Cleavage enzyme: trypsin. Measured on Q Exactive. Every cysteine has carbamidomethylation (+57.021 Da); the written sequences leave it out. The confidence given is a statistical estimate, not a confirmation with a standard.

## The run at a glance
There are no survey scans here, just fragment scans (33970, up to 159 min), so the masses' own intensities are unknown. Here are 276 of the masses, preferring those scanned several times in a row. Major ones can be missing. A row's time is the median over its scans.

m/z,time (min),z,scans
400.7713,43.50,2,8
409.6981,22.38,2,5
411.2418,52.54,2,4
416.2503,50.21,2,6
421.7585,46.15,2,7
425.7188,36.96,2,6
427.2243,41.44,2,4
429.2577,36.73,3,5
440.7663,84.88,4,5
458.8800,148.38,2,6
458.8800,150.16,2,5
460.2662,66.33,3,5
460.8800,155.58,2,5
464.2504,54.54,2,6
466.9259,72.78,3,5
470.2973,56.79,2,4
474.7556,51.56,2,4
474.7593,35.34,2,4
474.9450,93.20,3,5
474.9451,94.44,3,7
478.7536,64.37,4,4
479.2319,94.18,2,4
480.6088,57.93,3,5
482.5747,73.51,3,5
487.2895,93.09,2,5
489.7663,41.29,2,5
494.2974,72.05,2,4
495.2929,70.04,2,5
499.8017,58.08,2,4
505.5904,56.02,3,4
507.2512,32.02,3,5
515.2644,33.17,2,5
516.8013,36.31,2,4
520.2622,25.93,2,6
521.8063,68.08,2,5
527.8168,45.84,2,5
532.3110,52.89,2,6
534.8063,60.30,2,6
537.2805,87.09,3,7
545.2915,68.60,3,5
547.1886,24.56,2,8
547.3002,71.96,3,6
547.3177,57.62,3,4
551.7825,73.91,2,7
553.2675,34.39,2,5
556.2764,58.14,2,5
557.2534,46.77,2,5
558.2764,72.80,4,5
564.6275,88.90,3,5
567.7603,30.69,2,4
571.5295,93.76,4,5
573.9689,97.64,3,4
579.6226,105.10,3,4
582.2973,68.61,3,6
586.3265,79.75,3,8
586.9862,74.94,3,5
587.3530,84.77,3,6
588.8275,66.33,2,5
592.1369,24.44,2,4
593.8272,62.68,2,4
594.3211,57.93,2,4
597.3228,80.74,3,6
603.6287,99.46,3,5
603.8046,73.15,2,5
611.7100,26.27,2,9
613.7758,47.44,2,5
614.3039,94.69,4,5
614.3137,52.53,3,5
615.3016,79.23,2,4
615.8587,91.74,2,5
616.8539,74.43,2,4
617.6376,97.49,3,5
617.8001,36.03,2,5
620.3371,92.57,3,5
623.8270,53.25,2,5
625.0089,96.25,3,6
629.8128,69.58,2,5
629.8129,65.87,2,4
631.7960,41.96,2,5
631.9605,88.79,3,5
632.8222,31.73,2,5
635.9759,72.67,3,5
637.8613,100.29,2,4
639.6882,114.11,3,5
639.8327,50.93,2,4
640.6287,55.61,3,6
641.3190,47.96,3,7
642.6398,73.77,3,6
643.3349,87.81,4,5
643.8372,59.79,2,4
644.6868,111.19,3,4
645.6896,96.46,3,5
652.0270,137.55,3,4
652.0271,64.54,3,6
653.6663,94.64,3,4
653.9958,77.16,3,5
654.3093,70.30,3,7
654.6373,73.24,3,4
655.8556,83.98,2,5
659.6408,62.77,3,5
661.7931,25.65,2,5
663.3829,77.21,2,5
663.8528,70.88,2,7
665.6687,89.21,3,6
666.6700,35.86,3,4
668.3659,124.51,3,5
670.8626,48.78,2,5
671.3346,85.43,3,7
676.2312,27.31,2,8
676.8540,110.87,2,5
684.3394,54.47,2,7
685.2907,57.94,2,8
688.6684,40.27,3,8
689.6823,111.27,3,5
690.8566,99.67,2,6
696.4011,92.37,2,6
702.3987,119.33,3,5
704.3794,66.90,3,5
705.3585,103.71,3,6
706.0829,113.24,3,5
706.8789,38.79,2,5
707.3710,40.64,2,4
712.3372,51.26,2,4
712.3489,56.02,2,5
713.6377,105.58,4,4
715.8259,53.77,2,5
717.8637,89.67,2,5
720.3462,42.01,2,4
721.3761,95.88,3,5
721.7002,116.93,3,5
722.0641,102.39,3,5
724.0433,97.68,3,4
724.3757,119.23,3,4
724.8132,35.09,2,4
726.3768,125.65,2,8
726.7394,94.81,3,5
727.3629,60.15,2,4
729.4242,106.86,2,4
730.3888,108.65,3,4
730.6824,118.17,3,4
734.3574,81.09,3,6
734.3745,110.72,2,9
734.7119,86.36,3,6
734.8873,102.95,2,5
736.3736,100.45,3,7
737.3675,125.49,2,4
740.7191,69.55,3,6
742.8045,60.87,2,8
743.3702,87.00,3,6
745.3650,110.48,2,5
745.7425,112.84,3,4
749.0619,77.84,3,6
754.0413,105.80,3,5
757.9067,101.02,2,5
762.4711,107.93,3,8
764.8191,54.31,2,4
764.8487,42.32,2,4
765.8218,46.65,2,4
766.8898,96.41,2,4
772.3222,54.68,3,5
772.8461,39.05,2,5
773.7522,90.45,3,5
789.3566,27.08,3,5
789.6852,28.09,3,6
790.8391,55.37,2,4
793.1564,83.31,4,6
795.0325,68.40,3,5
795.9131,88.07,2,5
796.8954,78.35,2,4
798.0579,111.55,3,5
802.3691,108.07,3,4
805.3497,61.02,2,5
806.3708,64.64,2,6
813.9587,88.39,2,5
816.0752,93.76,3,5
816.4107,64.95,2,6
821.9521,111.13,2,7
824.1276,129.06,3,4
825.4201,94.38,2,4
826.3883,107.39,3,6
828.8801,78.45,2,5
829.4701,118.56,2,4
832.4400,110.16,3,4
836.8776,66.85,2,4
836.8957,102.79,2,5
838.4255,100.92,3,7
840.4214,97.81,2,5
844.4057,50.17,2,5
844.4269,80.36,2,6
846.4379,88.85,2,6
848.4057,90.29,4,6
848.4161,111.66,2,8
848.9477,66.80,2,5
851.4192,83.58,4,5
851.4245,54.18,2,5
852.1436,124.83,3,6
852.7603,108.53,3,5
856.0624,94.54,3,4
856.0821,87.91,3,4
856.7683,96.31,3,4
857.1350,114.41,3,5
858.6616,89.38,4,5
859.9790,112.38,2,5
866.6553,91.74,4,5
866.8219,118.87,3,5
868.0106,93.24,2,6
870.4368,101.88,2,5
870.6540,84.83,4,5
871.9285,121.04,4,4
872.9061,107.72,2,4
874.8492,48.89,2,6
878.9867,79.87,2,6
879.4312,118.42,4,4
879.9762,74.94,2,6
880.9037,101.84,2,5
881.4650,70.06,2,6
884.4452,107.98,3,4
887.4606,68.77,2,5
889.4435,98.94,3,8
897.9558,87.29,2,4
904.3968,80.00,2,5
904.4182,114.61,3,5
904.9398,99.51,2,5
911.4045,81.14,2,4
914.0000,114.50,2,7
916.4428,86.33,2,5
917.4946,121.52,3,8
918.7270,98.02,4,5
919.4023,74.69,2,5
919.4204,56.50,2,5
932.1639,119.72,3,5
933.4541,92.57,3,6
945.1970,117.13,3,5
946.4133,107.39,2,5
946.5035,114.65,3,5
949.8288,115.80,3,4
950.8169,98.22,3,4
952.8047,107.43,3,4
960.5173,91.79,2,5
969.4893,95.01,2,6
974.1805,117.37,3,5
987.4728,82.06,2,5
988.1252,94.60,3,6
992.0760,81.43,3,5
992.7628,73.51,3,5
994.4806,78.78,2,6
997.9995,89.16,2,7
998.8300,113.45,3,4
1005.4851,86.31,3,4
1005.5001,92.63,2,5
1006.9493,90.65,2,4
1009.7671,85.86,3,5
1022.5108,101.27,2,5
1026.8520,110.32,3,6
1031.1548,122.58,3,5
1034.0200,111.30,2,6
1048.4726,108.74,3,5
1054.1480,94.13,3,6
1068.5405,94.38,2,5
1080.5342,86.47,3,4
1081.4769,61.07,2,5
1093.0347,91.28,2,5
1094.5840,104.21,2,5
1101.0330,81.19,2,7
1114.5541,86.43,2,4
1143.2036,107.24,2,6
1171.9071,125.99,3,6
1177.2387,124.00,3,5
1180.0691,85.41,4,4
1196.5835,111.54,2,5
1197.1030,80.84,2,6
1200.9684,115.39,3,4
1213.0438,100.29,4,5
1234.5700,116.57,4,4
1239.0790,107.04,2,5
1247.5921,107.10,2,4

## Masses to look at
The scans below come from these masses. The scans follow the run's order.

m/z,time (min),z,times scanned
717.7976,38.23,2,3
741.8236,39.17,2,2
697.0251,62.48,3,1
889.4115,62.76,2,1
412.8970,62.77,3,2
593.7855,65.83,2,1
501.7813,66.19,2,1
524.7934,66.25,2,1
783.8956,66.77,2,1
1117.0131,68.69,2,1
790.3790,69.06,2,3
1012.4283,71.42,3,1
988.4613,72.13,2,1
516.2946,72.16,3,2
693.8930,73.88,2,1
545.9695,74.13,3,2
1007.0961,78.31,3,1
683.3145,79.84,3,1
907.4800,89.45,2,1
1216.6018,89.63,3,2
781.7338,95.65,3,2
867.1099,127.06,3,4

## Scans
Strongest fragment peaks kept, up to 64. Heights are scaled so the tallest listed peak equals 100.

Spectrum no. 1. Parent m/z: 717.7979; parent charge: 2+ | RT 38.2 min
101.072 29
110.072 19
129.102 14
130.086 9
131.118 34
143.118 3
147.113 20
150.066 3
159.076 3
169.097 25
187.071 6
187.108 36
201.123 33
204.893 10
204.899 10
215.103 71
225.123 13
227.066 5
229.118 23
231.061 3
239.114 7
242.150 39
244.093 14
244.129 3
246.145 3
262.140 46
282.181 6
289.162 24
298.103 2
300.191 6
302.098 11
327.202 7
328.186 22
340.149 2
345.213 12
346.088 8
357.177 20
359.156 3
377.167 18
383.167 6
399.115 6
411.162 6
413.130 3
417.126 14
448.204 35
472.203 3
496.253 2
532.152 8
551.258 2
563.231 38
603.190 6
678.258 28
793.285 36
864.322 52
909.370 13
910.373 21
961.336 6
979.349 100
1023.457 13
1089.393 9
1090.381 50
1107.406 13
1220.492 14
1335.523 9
Leading candidate: VDLQDADDDADDK - firm
Peak annotations:
- y9, 979.349
- b2, 215.103
- y8, 864.322
- y10-17, 1090.381
- y2, 262.140
- internal LQ, 242.150
- y5, 563.231
- y7, 793.285
- a2, 187.108
- y4, 448.204
- internal DL-28, 201.123
- immonium Q, 101.072
- y6, 678.258
- internal DL, 229.118
- b3, 328.186
- y1, 147.113
- internal DLQ, 357.177
- y3, 377.167
- y1-18, 129.102
- internal QD, 244.093
- internal DADD, 417.126
- y11, 1220.492
- y10, 1107.406
- internal DAD, 302.098
- y12, 1335.523
- y10-18, 1089.393
- y1-17, 130.086
- internal DDD, 346.088
- internal DA, 187.071
- y9-18, 961.336
- a3, 300.191
- internal DA-28, 159.076
- y2-18, 244.129
- internal DLQD, 472.203
- internal DD, 231.061
- y3-18, 359.156

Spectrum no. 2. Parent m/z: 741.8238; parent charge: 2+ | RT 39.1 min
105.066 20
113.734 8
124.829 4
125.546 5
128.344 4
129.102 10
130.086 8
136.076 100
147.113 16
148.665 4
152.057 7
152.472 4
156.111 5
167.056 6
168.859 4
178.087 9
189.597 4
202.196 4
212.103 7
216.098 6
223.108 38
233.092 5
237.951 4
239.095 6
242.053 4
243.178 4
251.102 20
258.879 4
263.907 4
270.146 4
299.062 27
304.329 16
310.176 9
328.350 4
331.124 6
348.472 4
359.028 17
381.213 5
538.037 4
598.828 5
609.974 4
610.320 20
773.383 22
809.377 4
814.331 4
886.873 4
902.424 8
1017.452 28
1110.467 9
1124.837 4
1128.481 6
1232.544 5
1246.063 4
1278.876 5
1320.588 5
Leading candidate: YSSQDEYGTAAYK - firm
Peak annotations:
- immonium Y, 136.076
- a2, 223.108
- y9, 1017.452
- y7, 773.383
- b2, 251.102
- y6, 610.320
- y1, 147.113
- y1-18, 129.102
- y2, 310.176
- y1-17, 130.086
- y8, 902.424
- internal SQD, 331.124
- y10-17, 1128.481
- internal SQ, 216.098
- y3, 381.213
- y11, 1232.544
- b2-18, 233.092

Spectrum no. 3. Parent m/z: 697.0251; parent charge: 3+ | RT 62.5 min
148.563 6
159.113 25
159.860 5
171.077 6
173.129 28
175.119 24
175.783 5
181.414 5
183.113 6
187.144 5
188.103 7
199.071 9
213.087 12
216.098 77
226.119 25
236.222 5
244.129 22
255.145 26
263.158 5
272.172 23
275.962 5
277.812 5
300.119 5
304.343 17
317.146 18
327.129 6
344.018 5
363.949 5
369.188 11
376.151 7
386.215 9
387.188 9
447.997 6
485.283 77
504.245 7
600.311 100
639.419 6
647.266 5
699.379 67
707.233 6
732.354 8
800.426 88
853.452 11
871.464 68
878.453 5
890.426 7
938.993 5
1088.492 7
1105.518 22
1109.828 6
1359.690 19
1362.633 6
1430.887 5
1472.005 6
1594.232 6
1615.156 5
Leading candidate: TNTGLDKPDYLATVDVNPR - firm
Peak annotations:
- y5, 600.311
- y7, 800.426
- y4, 485.283
- b2, 216.098
- y8, 871.464
- y6, 699.379
- y2-17, 255.145
- y1, 175.119
- y2, 272.172
- internal DK, 244.129
- b10, 1105.518
- y12, 1359.690
- b3, 317.146
- internal PD, 213.087
- y8-18, 853.452
- y3-17, 369.188
- internal TGLD, 387.188
- y3, 386.215
- b2-17, 199.071
- internal PDY, 376.151
- internal KPDY, 504.245
- b10-17, 1088.492
- a2, 188.103
- y16-17^2, 878.453
- b3-17, 300.119

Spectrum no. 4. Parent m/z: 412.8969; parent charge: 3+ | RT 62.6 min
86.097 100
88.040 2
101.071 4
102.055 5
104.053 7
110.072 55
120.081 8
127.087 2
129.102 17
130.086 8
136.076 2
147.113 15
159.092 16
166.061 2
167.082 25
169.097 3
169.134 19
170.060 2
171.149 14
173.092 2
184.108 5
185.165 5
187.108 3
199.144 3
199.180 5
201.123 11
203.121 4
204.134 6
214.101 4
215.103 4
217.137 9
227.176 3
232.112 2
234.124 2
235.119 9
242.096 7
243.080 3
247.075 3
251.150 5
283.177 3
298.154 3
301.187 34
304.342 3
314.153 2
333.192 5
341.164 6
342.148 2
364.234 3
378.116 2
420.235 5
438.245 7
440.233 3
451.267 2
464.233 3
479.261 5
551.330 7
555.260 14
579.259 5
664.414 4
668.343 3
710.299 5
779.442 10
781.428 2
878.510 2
Leading candidate: QMVVDILHPGK - firm
Peak annotations:
- immonium L/I, 86.097
- immonium H, 110.072
- y3, 301.187
- y1-18, 129.102
- y1, 147.113
- internal VV-28, 171.149
- b5-18, 555.260
- y7, 779.442
- internal HP, 235.119
- y1-17, 130.086
- immonium M, 104.053
- y5, 551.330
- b2-18, 242.096
- y4, 438.245
- y2, 204.134
- b3-18, 341.164
- internal DILH, 479.261
- y4-18, 420.235
- internal IL-28, 199.180
- internal LH, 251.150
- a1, 101.071
- internal VD, 215.103
- y6, 664.414
- b6-18, 668.343
- y2-17, 187.108
- b2-17, 243.080
- internal VV, 199.144
- internal ILH, 364.234
- y3-18, 283.177
- b4-18, 440.233
- internal IL, 227.176
- immonium D, 88.040
- y8, 878.510
- b3-17, 342.148
- a2, 232.112
- b7-18, 781.428

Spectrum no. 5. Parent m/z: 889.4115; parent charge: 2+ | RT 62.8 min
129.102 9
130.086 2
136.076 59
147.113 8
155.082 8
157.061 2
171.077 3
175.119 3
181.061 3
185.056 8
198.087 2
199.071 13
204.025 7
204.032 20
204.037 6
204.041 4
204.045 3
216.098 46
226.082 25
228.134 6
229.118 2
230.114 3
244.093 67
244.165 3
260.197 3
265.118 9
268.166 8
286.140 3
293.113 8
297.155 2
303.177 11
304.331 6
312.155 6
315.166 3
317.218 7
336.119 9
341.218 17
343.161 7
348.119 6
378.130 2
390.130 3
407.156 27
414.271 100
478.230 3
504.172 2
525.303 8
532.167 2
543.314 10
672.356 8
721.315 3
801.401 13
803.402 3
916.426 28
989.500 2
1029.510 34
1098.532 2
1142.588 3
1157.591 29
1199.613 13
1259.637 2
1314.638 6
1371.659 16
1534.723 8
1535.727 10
Leading candidate: NEYGDGLIDEEEPGIK - firm
Peak annotations:
- y4, 414.271
- b2, 244.093
- immonium Y, 136.076
- a2, 216.098
- y9, 1029.510
- y8, 916.426
- b3, 407.156
- b2-18, 226.082
- y13, 1371.659
- y11, 1199.613
- y7, 801.401
- y5, 543.314
- y14 M+1, 1535.727
- y1-18, 129.102
- internal YGD, 336.119
- internal EY-28, 265.118
- internal PG, 155.082
- y1, 147.113
- y5-18, 525.303
- internal EY, 293.113
- y6, 672.356
- internal PGI, 268.166
- y14, 1534.723
- internal GDGL, 343.161
- y3, 317.218
- y12, 1314.638
- y10, 1142.588
- y2, 260.197
- internal DGL, 286.140
- b3-17, 390.130
- y1-17, 130.086
- internal ID, 229.118

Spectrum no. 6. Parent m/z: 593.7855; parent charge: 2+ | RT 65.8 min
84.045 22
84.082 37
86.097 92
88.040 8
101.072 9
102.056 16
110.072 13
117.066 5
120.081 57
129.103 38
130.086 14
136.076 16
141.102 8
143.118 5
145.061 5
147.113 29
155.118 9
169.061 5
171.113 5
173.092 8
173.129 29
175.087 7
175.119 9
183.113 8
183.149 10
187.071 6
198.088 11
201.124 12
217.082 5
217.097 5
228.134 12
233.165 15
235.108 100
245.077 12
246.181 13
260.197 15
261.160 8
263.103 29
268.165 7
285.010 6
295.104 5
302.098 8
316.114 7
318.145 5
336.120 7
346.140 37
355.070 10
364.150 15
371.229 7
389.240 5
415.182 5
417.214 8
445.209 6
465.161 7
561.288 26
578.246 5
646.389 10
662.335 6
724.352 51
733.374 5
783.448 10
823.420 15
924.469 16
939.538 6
Leading candidate: DFTVYGDELK - firm
Peak annotations:
- a2, 235.108
- immonium L/I, 86.097
- immonium F, 120.081
- y6, 724.352
- y1-18, 129.103
- immonium K-17, 84.082
- b3-18, 346.140
- internal TV-28, 173.129
- b2, 263.103
- y1, 147.113
- y5, 561.288
- immonium E-18, 84.045
- y8, 924.469
- immonium Y, 136.076
- immonium E, 102.056
- y2, 260.197
- b3, 364.150
- y7, 823.420
- y1-17, 130.086
- internal TV, 201.124
- internal DE, 245.077
- internal GDE, 302.098
- a1, 88.040
- internal TV-18, 183.113
- y3-18, 371.229
- internal YGDE, 465.161
- internal YGD, 336.120
- b4-18, 445.209
- internal DE-28, 217.082
- y3, 389.240
- internal GDEL, 415.182

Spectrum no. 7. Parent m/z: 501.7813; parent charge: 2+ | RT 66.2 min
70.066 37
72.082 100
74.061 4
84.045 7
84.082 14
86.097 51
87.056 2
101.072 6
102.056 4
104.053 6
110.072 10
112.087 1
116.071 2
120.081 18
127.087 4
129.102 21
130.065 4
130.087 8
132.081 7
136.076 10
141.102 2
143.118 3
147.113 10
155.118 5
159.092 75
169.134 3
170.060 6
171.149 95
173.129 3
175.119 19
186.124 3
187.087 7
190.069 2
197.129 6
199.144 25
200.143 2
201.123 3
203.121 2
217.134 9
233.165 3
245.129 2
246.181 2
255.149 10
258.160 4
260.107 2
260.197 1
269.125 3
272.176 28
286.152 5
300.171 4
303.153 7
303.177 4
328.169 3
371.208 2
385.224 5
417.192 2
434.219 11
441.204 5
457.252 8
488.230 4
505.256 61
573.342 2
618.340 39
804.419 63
Leading candidate: VVWIAMQR - firm
Peak annotations:
- immonium V, 72.082
- a2, 171.149
- immonium W, 159.092
- y6, 804.419
- y4, 505.256
- immonium L/I, 86.097
- y5, 618.340
- internal WI-28, 272.176
- b2, 199.144
- y1, 175.119
- y3, 434.219
- immonium Q-17, 84.045
- immonium M, 104.053
- immonium Q, 101.072
- b3, 385.224
- y2-17, 286.152
- y2, 303.177
- y4-17, 488.230
- internal WI, 300.171
- internal WIA, 371.208
- y3-17, 417.192
- internal MQ, 260.107
- immonium R-17, 112.087

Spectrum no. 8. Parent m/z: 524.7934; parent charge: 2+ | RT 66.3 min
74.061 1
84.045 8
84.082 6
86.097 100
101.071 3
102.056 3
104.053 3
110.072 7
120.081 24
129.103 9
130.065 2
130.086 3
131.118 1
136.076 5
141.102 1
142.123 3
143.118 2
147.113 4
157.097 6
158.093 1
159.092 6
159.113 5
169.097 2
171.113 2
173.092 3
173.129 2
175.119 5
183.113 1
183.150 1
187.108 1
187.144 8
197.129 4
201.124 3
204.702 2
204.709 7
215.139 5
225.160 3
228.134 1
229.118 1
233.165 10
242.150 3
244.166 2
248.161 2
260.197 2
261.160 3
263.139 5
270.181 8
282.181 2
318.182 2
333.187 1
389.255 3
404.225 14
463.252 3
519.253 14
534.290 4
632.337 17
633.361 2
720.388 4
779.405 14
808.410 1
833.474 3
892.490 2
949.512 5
Leading candidate: VGLFIDAASR - firm
Peak annotations:
- immonium L/I, 86.097
- immonium F, 120.081
- y6, 632.337
- y5, 519.253
- y4, 404.225
- y7, 779.405
- internal LF-28, 233.165
- a2, 129.103
- b3, 270.181
- b2, 157.097
- y1, 175.119
- y9, 949.512
- internal LF, 261.160
- internal ID-28, 201.124
- y8, 892.490
- internal GLF, 318.182
- internal GL-28, 143.118
- internal GL, 171.113
- y3, 333.187
- y1-17, 158.093
- internal ID, 229.118

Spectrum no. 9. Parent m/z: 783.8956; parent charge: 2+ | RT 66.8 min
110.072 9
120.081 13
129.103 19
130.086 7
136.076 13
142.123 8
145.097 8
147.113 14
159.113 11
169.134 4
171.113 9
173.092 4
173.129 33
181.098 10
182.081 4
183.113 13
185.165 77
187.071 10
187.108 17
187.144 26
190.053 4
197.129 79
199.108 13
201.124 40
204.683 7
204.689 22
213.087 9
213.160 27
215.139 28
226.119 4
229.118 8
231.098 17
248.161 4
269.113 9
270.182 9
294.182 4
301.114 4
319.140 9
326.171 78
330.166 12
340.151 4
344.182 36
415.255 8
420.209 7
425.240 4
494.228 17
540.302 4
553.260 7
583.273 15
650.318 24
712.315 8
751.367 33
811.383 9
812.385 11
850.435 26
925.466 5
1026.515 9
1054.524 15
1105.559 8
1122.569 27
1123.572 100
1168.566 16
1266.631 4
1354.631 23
Leading candidate: LVGENGFVTGVDMTK - firm
Peak annotations:
- a2, 185.165
- y7, 751.367
- b2, 213.160
- y8, 850.435
- y6, 650.318
- y13, 1354.631
- y1-18, 129.103
- y4, 494.228
- y11, 1168.566
- y10, 1054.524
- y1, 147.113
- immonium F, 120.081
- b3, 270.182
- internal NGF, 319.140
- b6-17, 553.260
- y1-17, 130.086
- y2, 248.161
- internal GEN, 301.114
Probably co-isolated: LTEVPTIVEYGTDK (2+), giving b2 215.139, b3 344.182, y4 420.209, b5 540.302, y5 583.273, y6 712.315, y7 811.383, y10 1122.569

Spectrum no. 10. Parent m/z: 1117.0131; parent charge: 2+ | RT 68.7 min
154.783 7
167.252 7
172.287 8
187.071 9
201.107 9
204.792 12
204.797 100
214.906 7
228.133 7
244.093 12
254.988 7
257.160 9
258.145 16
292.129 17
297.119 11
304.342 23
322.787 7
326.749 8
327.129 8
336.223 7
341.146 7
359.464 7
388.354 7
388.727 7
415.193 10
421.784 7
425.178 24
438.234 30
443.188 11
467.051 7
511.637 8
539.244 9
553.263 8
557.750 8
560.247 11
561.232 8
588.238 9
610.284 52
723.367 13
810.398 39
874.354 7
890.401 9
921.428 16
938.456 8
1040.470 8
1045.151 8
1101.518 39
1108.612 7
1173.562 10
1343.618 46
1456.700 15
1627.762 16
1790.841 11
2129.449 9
Leading candidate: AGEGGAYGNLGNAYQSLGDYQK - firm
Peak annotations:
- y5, 610.284
- y12, 1343.618
- y9, 1101.518
- y7, 810.398
- y3, 438.234
- b6-18, 425.178
- internal YQ, 292.129
- y8-17, 921.428
- y15, 1627.762
- y2-17, 258.145
- y13, 1456.700
- y6, 723.367
- internal GEG, 244.093
- b6, 443.188
- y16, 1790.841
- b4-18, 297.119
- a6, 415.193
- b7-18, 588.238
- b10, 890.401
- y2-18, 257.160
- internal GE, 187.071
- y8, 938.456
- y4, 553.263
- internal NL, 228.133

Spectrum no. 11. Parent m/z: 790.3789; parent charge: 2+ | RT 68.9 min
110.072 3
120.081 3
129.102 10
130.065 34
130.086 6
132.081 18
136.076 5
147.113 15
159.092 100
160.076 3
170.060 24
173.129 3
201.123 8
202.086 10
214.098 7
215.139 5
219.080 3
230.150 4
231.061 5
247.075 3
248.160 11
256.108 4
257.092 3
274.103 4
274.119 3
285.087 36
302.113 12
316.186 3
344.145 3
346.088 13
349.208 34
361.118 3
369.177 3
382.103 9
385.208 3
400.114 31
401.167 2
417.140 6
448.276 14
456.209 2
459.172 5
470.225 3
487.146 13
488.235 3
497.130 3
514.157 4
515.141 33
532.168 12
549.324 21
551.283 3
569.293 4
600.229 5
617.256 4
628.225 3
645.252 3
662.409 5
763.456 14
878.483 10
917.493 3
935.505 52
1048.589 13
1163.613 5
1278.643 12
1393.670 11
Leading candidate: unassigned

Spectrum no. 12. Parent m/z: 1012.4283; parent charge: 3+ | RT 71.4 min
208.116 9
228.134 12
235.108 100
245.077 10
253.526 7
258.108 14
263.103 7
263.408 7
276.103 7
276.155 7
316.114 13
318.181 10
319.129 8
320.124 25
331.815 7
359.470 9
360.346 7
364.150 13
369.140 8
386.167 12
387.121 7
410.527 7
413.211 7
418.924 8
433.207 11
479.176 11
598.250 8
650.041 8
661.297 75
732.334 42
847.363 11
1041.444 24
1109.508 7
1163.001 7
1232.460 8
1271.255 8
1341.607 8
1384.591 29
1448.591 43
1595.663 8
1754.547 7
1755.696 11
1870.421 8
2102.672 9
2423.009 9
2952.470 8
Leading candidate: YAEDFGLVQEQCFPYM(ox)GHDAPCQEK - good
Peak annotations:
- b2, 235.108
- y5, 661.297
- y12, 1448.591
- y6, 732.334
- y12-64, 1384.591
- internal DFG, 320.124
- y9, 1041.444
- internal QE, 258.108
- internal AED, 316.114
- b3, 364.150
- internal VQ, 228.134
- internal QEQ, 386.167
- internal DFGL, 433.207
- y7, 847.363
- y14, 1755.696
- b4, 479.176
- internal ED, 245.077
- internal FGL, 318.181
- y13, 1595.663
- y2, 276.155
- internal DF, 263.103

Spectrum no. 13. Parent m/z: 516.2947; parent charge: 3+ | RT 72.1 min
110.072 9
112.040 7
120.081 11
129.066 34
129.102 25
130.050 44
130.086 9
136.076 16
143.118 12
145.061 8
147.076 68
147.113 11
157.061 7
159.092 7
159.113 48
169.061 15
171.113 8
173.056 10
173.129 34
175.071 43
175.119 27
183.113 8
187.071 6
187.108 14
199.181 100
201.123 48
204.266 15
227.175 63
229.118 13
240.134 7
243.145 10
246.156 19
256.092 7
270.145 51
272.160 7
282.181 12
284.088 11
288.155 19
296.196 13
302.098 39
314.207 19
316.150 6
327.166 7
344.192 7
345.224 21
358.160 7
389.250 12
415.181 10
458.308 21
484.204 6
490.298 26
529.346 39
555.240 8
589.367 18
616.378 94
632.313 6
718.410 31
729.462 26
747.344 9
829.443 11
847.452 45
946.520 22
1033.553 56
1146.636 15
Leading candidate: SSLLLSVEEVTNKK - firm
Peak annotations:
- a2, 147.076
- y9, 1033.553
- b3-18, 270.145
- y7, 847.452
- b2, 175.071
- y6, 718.410
- y4, 490.298
- y1-18, 129.102
- y8, 946.520
- internal SLL, 314.207
- b3, 288.155
- y5, 589.367
- y10, 1146.636
- internal SLL-18, 296.196
- y3, 389.250
- y1, 147.113
- y7-18, 829.443
- y1-17, 130.086
- b2-18, 157.061
- internal TNK, 344.192
- internal VEE, 358.160
- internal SVE, 316.150

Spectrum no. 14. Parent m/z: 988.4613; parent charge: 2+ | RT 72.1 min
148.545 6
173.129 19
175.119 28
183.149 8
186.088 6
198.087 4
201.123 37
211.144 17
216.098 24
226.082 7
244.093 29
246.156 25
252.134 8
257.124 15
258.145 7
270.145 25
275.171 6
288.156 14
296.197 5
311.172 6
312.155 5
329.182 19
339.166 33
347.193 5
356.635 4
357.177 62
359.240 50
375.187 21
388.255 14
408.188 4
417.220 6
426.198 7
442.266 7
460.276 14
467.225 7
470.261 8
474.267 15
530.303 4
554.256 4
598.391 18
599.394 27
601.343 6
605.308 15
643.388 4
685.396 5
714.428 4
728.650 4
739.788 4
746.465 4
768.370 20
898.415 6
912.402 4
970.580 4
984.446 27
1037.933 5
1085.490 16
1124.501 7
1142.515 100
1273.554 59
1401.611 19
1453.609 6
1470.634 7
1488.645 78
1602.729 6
Leading candidate: ISSSISQMGTSEYMDIAR - firm
Peak annotations:
- y10, 1142.515
- y13, 1488.645
- b4-18, 357.177
- y11, 1273.554
- y3, 359.240
- b2, 201.123
- y1, 175.119
- y8, 984.446
- b3-18, 270.145
- y2, 246.156
- internal SQ, 216.098
- b4, 375.187
- y6, 768.370
- y12, 1401.611
- internal ISQ, 329.182
- a2, 173.129
- y9, 1085.490
- y4, 474.267
- y5, 605.308
- b3, 288.156
- b5-18, 470.261
- y13-18, 1470.634
- y10-18, 1124.501
- internal ISQ-18, 311.172
- a4, 347.193
- internal SQ-18, 198.087

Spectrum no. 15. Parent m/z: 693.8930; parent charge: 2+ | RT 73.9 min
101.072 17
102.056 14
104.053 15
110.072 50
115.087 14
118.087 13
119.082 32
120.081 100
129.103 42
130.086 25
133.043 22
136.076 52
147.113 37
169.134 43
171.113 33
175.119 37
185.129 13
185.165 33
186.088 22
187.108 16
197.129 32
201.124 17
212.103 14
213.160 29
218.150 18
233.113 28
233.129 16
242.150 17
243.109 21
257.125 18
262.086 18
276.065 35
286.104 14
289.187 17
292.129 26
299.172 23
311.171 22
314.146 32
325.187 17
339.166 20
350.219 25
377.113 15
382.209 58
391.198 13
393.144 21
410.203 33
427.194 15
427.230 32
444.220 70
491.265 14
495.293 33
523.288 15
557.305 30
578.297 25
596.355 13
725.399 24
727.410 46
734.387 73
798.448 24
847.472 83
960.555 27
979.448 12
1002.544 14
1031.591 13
Leading candidate: LGANAILGVSMAAAK - firm
Peak annotations:
- y9, 847.472
- y8, 734.387
- y1-18, 129.103
- y1, 147.113
- b5-17, 410.203
- b2, 171.113
- b5, 427.230
- internal GANA, 314.146
- y10, 960.555
- y1-17, 130.086
- y6, 578.297
- internal NAI, 299.172
- internal GAN, 243.109
- b4-17, 339.166
- y2, 218.150
- internal ANA, 257.125
- y3, 289.187
- y2-17, 201.124
- b3, 242.150
- immonium M, 104.053
- b6-17, 523.288
- y5, 491.265
- y11, 1031.591

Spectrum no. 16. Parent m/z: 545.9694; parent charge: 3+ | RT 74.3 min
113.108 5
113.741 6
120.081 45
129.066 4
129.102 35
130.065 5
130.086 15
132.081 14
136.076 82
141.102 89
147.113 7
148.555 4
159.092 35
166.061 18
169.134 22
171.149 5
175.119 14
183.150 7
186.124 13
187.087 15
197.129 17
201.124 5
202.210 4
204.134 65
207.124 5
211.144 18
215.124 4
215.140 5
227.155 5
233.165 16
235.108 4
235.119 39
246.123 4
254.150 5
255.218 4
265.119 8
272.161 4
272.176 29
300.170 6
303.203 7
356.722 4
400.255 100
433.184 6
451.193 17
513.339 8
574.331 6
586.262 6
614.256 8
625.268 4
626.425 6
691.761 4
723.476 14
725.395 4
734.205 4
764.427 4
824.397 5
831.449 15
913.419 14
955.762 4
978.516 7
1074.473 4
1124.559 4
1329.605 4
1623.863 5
Leading candidate: IWPHSEYPLIPVGK - firm
Peak annotations:
- y4, 400.255
- immonium Y, 136.076
- y2, 204.134
- internal PH, 235.119
- y1-18, 129.102
- immonium W, 159.092
- a2, 272.176
- internal PV-28, 169.134
- internal PL, 211.144
- internal PV, 197.129
- internal PHSE, 451.193
- y1-17, 130.086
- b7, 913.419
- y7, 723.476
- y2-18, 186.124
- y5, 513.339
- internal PHSEY, 614.256
- internal PL-28, 183.150
- y1, 147.113
- y3, 303.203
- b2, 300.170
- y6, 626.425
- internal PVG, 254.150
- internal PH-28, 207.124

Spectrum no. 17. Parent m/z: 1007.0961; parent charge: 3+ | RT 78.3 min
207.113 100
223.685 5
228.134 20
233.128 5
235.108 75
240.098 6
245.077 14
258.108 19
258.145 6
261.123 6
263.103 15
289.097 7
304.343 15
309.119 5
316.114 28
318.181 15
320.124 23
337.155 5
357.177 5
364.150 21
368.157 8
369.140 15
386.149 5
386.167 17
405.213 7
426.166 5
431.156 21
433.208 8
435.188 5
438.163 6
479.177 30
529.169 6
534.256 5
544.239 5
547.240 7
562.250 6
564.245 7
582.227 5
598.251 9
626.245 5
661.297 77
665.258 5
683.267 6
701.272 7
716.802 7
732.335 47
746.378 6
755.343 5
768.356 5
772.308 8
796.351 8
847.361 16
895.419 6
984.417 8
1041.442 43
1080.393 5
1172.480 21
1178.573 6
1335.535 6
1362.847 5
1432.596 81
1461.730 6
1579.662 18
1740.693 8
Against scan 12, the neutral mass is about 16.00 Da lighter. Shared peaks include that scan's b2, b3, b4, y5, y6, y7 and y9. Shifted by that mass: that scan's y12 to 1432.596, y13 to 1579.662.
Leading candidate: YAEDFGLVQEQCFPYMGHDAPCQEK - firm
Peak annotations:
- a2, 207.113
- y12, 1432.596
- y5, 661.297
- b2, 235.108
- y6, 732.335
- y9, 1041.442
- b4, 479.177
- internal AED, 316.114
- internal DFG, 320.124
- b3, 364.150
- y10, 1172.480
- internal VQ, 228.134
- internal QE, 258.108
- y13, 1579.662
- internal QEQ, 386.167
- y7, 847.361
- internal DF, 263.103
- internal FGL, 318.181
- internal ED, 245.077
- a5, 598.251
- internal QEQ-18, 368.157
- y8, 984.417
- b7, 796.351
- internal DFGL, 433.208
- internal PYMGHD, 701.272
- internal QC, 289.097
- y4, 564.245
- y12^2, 716.802
- b6, 683.267
- internal PY, 261.123
- y11, 1335.535
- b8, 895.419
- y2-18, 258.145
- internal QE-18, 240.098
- a7, 768.356
- b5, 626.245
- internal VQE, 357.177
- internal PY-28, 233.128
- internal PCQ, 386.149
- b6-18, 665.258

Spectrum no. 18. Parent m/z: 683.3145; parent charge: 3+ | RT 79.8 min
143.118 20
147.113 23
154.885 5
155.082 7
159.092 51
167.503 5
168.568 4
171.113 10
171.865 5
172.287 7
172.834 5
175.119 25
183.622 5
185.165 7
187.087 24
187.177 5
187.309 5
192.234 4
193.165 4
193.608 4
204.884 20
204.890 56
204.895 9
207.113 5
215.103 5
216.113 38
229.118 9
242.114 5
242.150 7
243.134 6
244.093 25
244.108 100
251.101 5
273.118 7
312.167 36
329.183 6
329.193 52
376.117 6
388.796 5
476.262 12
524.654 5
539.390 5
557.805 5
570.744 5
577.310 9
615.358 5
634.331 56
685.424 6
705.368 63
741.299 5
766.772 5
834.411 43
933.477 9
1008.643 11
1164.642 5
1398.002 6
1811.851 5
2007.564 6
Leading candidate: GWVDNWNDQVEAGTFPGR - firm
Peak annotations:
- b2, 244.108
- y7, 705.368
- y6, 634.331
- y3, 329.193
- immonium W, 159.092
- y8, 834.411
- a2, 216.113
- y3-17, 312.167
- internal DQ, 244.093
- y1, 175.119
- y4, 476.262
- internal VE, 229.118
- y9, 933.477
- y5, 577.310
- internal PG, 155.082
- internal VD, 215.103
- b6-17, 741.299

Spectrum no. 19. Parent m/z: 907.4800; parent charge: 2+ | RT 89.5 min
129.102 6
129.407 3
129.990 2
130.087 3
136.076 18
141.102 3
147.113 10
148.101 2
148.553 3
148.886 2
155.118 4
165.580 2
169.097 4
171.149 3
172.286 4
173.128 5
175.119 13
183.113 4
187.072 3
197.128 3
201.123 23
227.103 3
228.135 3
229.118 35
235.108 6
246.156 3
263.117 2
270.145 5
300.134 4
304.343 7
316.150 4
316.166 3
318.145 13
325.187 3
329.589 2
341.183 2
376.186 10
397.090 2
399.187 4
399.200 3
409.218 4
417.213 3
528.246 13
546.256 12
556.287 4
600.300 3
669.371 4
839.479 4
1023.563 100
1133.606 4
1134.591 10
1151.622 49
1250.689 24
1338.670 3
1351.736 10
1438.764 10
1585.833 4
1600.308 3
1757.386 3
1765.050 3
Leading candidate: VEFSTVQPSGLLFYAR - firm
Peak annotations:
- y9, 1023.563
- y10, 1151.622
- b2, 229.118
- y11, 1250.689
- a2, 201.123
- immonium Y, 136.076
- y1, 175.119
- b5-18, 546.256
- b3, 376.186
- y13, 1438.764
- y12, 1351.736
- y10-17, 1134.591
- internal FS, 235.108
- y5, 669.371
- y10-18, 1133.606
- y7, 839.479
- y14, 1585.833
- y4, 556.287
- y3, 409.218
- internal VQ, 228.135
- y2, 246.156
- internal VQP, 325.187

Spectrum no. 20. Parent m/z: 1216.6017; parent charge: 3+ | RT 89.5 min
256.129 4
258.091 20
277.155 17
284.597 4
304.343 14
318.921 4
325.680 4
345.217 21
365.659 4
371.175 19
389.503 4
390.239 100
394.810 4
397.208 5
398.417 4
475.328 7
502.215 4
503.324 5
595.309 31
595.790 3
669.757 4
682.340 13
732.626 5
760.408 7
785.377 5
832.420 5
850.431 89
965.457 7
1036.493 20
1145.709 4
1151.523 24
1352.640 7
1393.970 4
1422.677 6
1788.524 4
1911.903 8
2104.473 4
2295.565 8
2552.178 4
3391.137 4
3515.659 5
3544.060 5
Leading candidate: LLYLPCIYANTGTEKPDYLATVDADPASPTYSK - good
Peak annotations:
- b3, 390.239
- y8, 850.431
- y5, 595.309
- y11, 1151.523
- internal PC, 258.091
- y10, 1036.493
- internal LPC, 371.175
- internal LY, 277.155
- y6, 682.340
- a4, 475.328
- y9, 965.457
- b6, 760.408
- y14, 1422.677
- y8-18, 832.420
- b4, 503.324
- y3, 397.208
- internal PAS, 256.129

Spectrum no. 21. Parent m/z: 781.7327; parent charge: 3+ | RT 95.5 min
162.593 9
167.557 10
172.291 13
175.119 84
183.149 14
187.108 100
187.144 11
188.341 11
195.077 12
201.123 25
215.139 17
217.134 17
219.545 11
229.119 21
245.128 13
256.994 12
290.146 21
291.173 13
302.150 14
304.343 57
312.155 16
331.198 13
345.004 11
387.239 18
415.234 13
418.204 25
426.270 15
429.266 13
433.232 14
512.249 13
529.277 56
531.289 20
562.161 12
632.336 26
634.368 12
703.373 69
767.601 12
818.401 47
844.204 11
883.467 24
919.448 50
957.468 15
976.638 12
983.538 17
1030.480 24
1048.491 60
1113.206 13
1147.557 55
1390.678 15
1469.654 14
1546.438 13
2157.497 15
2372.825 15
Leading candidate: DVPFGINPISGVVETDATLQDR - firm
Peak annotations:
- a2, 187.108
- y1, 175.119
- y6, 703.373
- y9, 1048.491
- internal PFGIN, 529.277
- y10, 1147.557
- y8, 919.448
- y7, 818.401
- y5, 632.336
- internal IS, 201.123
- y3, 418.204
- y9-18, 1030.480
- y2, 290.146
- internal VE, 229.119
- y4, 531.289
- internal TL, 215.139
- internal PF-28, 217.134
- b3, 312.155
- y13, 1390.678
- internal PFG, 302.150
- internal PFGI, 415.234
- internal PF, 245.128
- internal TL-28, 187.144

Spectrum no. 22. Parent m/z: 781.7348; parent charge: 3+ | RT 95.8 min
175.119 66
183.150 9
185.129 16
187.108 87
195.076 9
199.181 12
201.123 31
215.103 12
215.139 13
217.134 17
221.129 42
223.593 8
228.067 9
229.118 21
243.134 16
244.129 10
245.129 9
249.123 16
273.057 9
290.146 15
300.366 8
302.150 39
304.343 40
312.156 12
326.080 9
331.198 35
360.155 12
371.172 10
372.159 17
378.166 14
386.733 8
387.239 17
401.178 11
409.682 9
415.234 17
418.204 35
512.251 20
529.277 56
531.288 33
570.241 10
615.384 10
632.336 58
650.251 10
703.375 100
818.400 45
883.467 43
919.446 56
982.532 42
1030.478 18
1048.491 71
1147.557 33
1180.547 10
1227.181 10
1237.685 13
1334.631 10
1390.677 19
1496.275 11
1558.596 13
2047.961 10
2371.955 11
Same precursor as scan 21 and at about the same time. Shared peaks include scan 21's y4, y5, y6, y7, y8, y9, y10 and y13.
Leading candidate: DVPFGINPISGVVETDATLQDR - firm
Peak annotations:
- y6, 703.375
- a2, 187.108
- y9, 1048.491
- y1, 175.119
- y5, 632.336
- y8, 919.446
- internal PFGIN, 529.277
- y7, 818.400
- internal PFG, 302.150
- y3, 418.204
- y4, 531.288
- y10, 1147.557
- internal IS, 201.123
- internal VE, 229.118
- y13, 1390.677
- y9-18, 1030.478
- internal PFGI, 415.234
- internal PF-28, 217.134
- y2, 290.146
- internal TL, 215.139
- b2, 215.103
- b3, 312.156
- y3-17, 401.178
- internal SGV, 244.129
- internal PF, 245.129

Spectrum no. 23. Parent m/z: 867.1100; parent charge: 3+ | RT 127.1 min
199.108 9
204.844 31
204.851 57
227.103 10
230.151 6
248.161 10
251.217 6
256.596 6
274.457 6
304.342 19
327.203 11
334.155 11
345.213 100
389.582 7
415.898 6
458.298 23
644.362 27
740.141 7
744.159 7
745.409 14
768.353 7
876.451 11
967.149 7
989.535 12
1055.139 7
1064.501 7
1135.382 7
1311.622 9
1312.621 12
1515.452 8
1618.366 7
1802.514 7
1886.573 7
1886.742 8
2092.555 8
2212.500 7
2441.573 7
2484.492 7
Leading candidate: ANGGEEPLPEGIFWLLMTGEIPTK - good
Peak annotations:
- y3, 345.213
- y6, 644.362
- y4, 458.298
- y7, 745.409
- y9, 989.535
- b13 M+1, 1312.621
- y8, 876.451
- y3-18, 327.203
- internal FW, 334.155
- y2, 248.161
- internal EP, 227.103
- b13, 1311.622
- internal PT, 199.108
- b8, 768.353
- y2-18, 230.151

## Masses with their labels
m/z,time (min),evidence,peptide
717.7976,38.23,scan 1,VDLQDADDDADDK
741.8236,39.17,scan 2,YSSQDEYGTAAYK
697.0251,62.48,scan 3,TNTGLDKPDYLATVDVNPR
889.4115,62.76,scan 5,NEYGDGLIDEEEPGIK
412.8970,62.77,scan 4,QMVVDILHPGK
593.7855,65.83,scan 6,DFTVYGDELK
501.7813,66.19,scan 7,VVWIAMQR
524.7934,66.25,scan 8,VGLFIDAASR
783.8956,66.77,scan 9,LVGENGFVTGVDMTK
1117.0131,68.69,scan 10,AGEGGAYGNLGNAYQSLGDYQK
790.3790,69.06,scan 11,no label
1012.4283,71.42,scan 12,YAEDFGLVQEQCFPYM(ox)GHDAPCQEK
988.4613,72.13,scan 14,ISSSISQMGTSEYMDIAR
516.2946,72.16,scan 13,SSLLLSVEEVTNKK
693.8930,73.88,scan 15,LGANAILGVSMAAAK
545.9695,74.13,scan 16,IWPHSEYPLIPVGK
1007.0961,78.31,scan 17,YAEDFGLVQEQCFPYMGHDAPCQEK
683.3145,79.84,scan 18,GWVDNWNDQVEAGTFPGR
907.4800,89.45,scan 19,VEFSTVQPSGLLFYAR
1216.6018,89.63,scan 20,LLYLPCIYANTGTEKPDYLATVDADPASPTYSK
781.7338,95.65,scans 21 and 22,DVPFGINPISGVVETDATLQDR
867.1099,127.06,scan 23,ANGGEEPLPEGIFWLLMTGEIPTK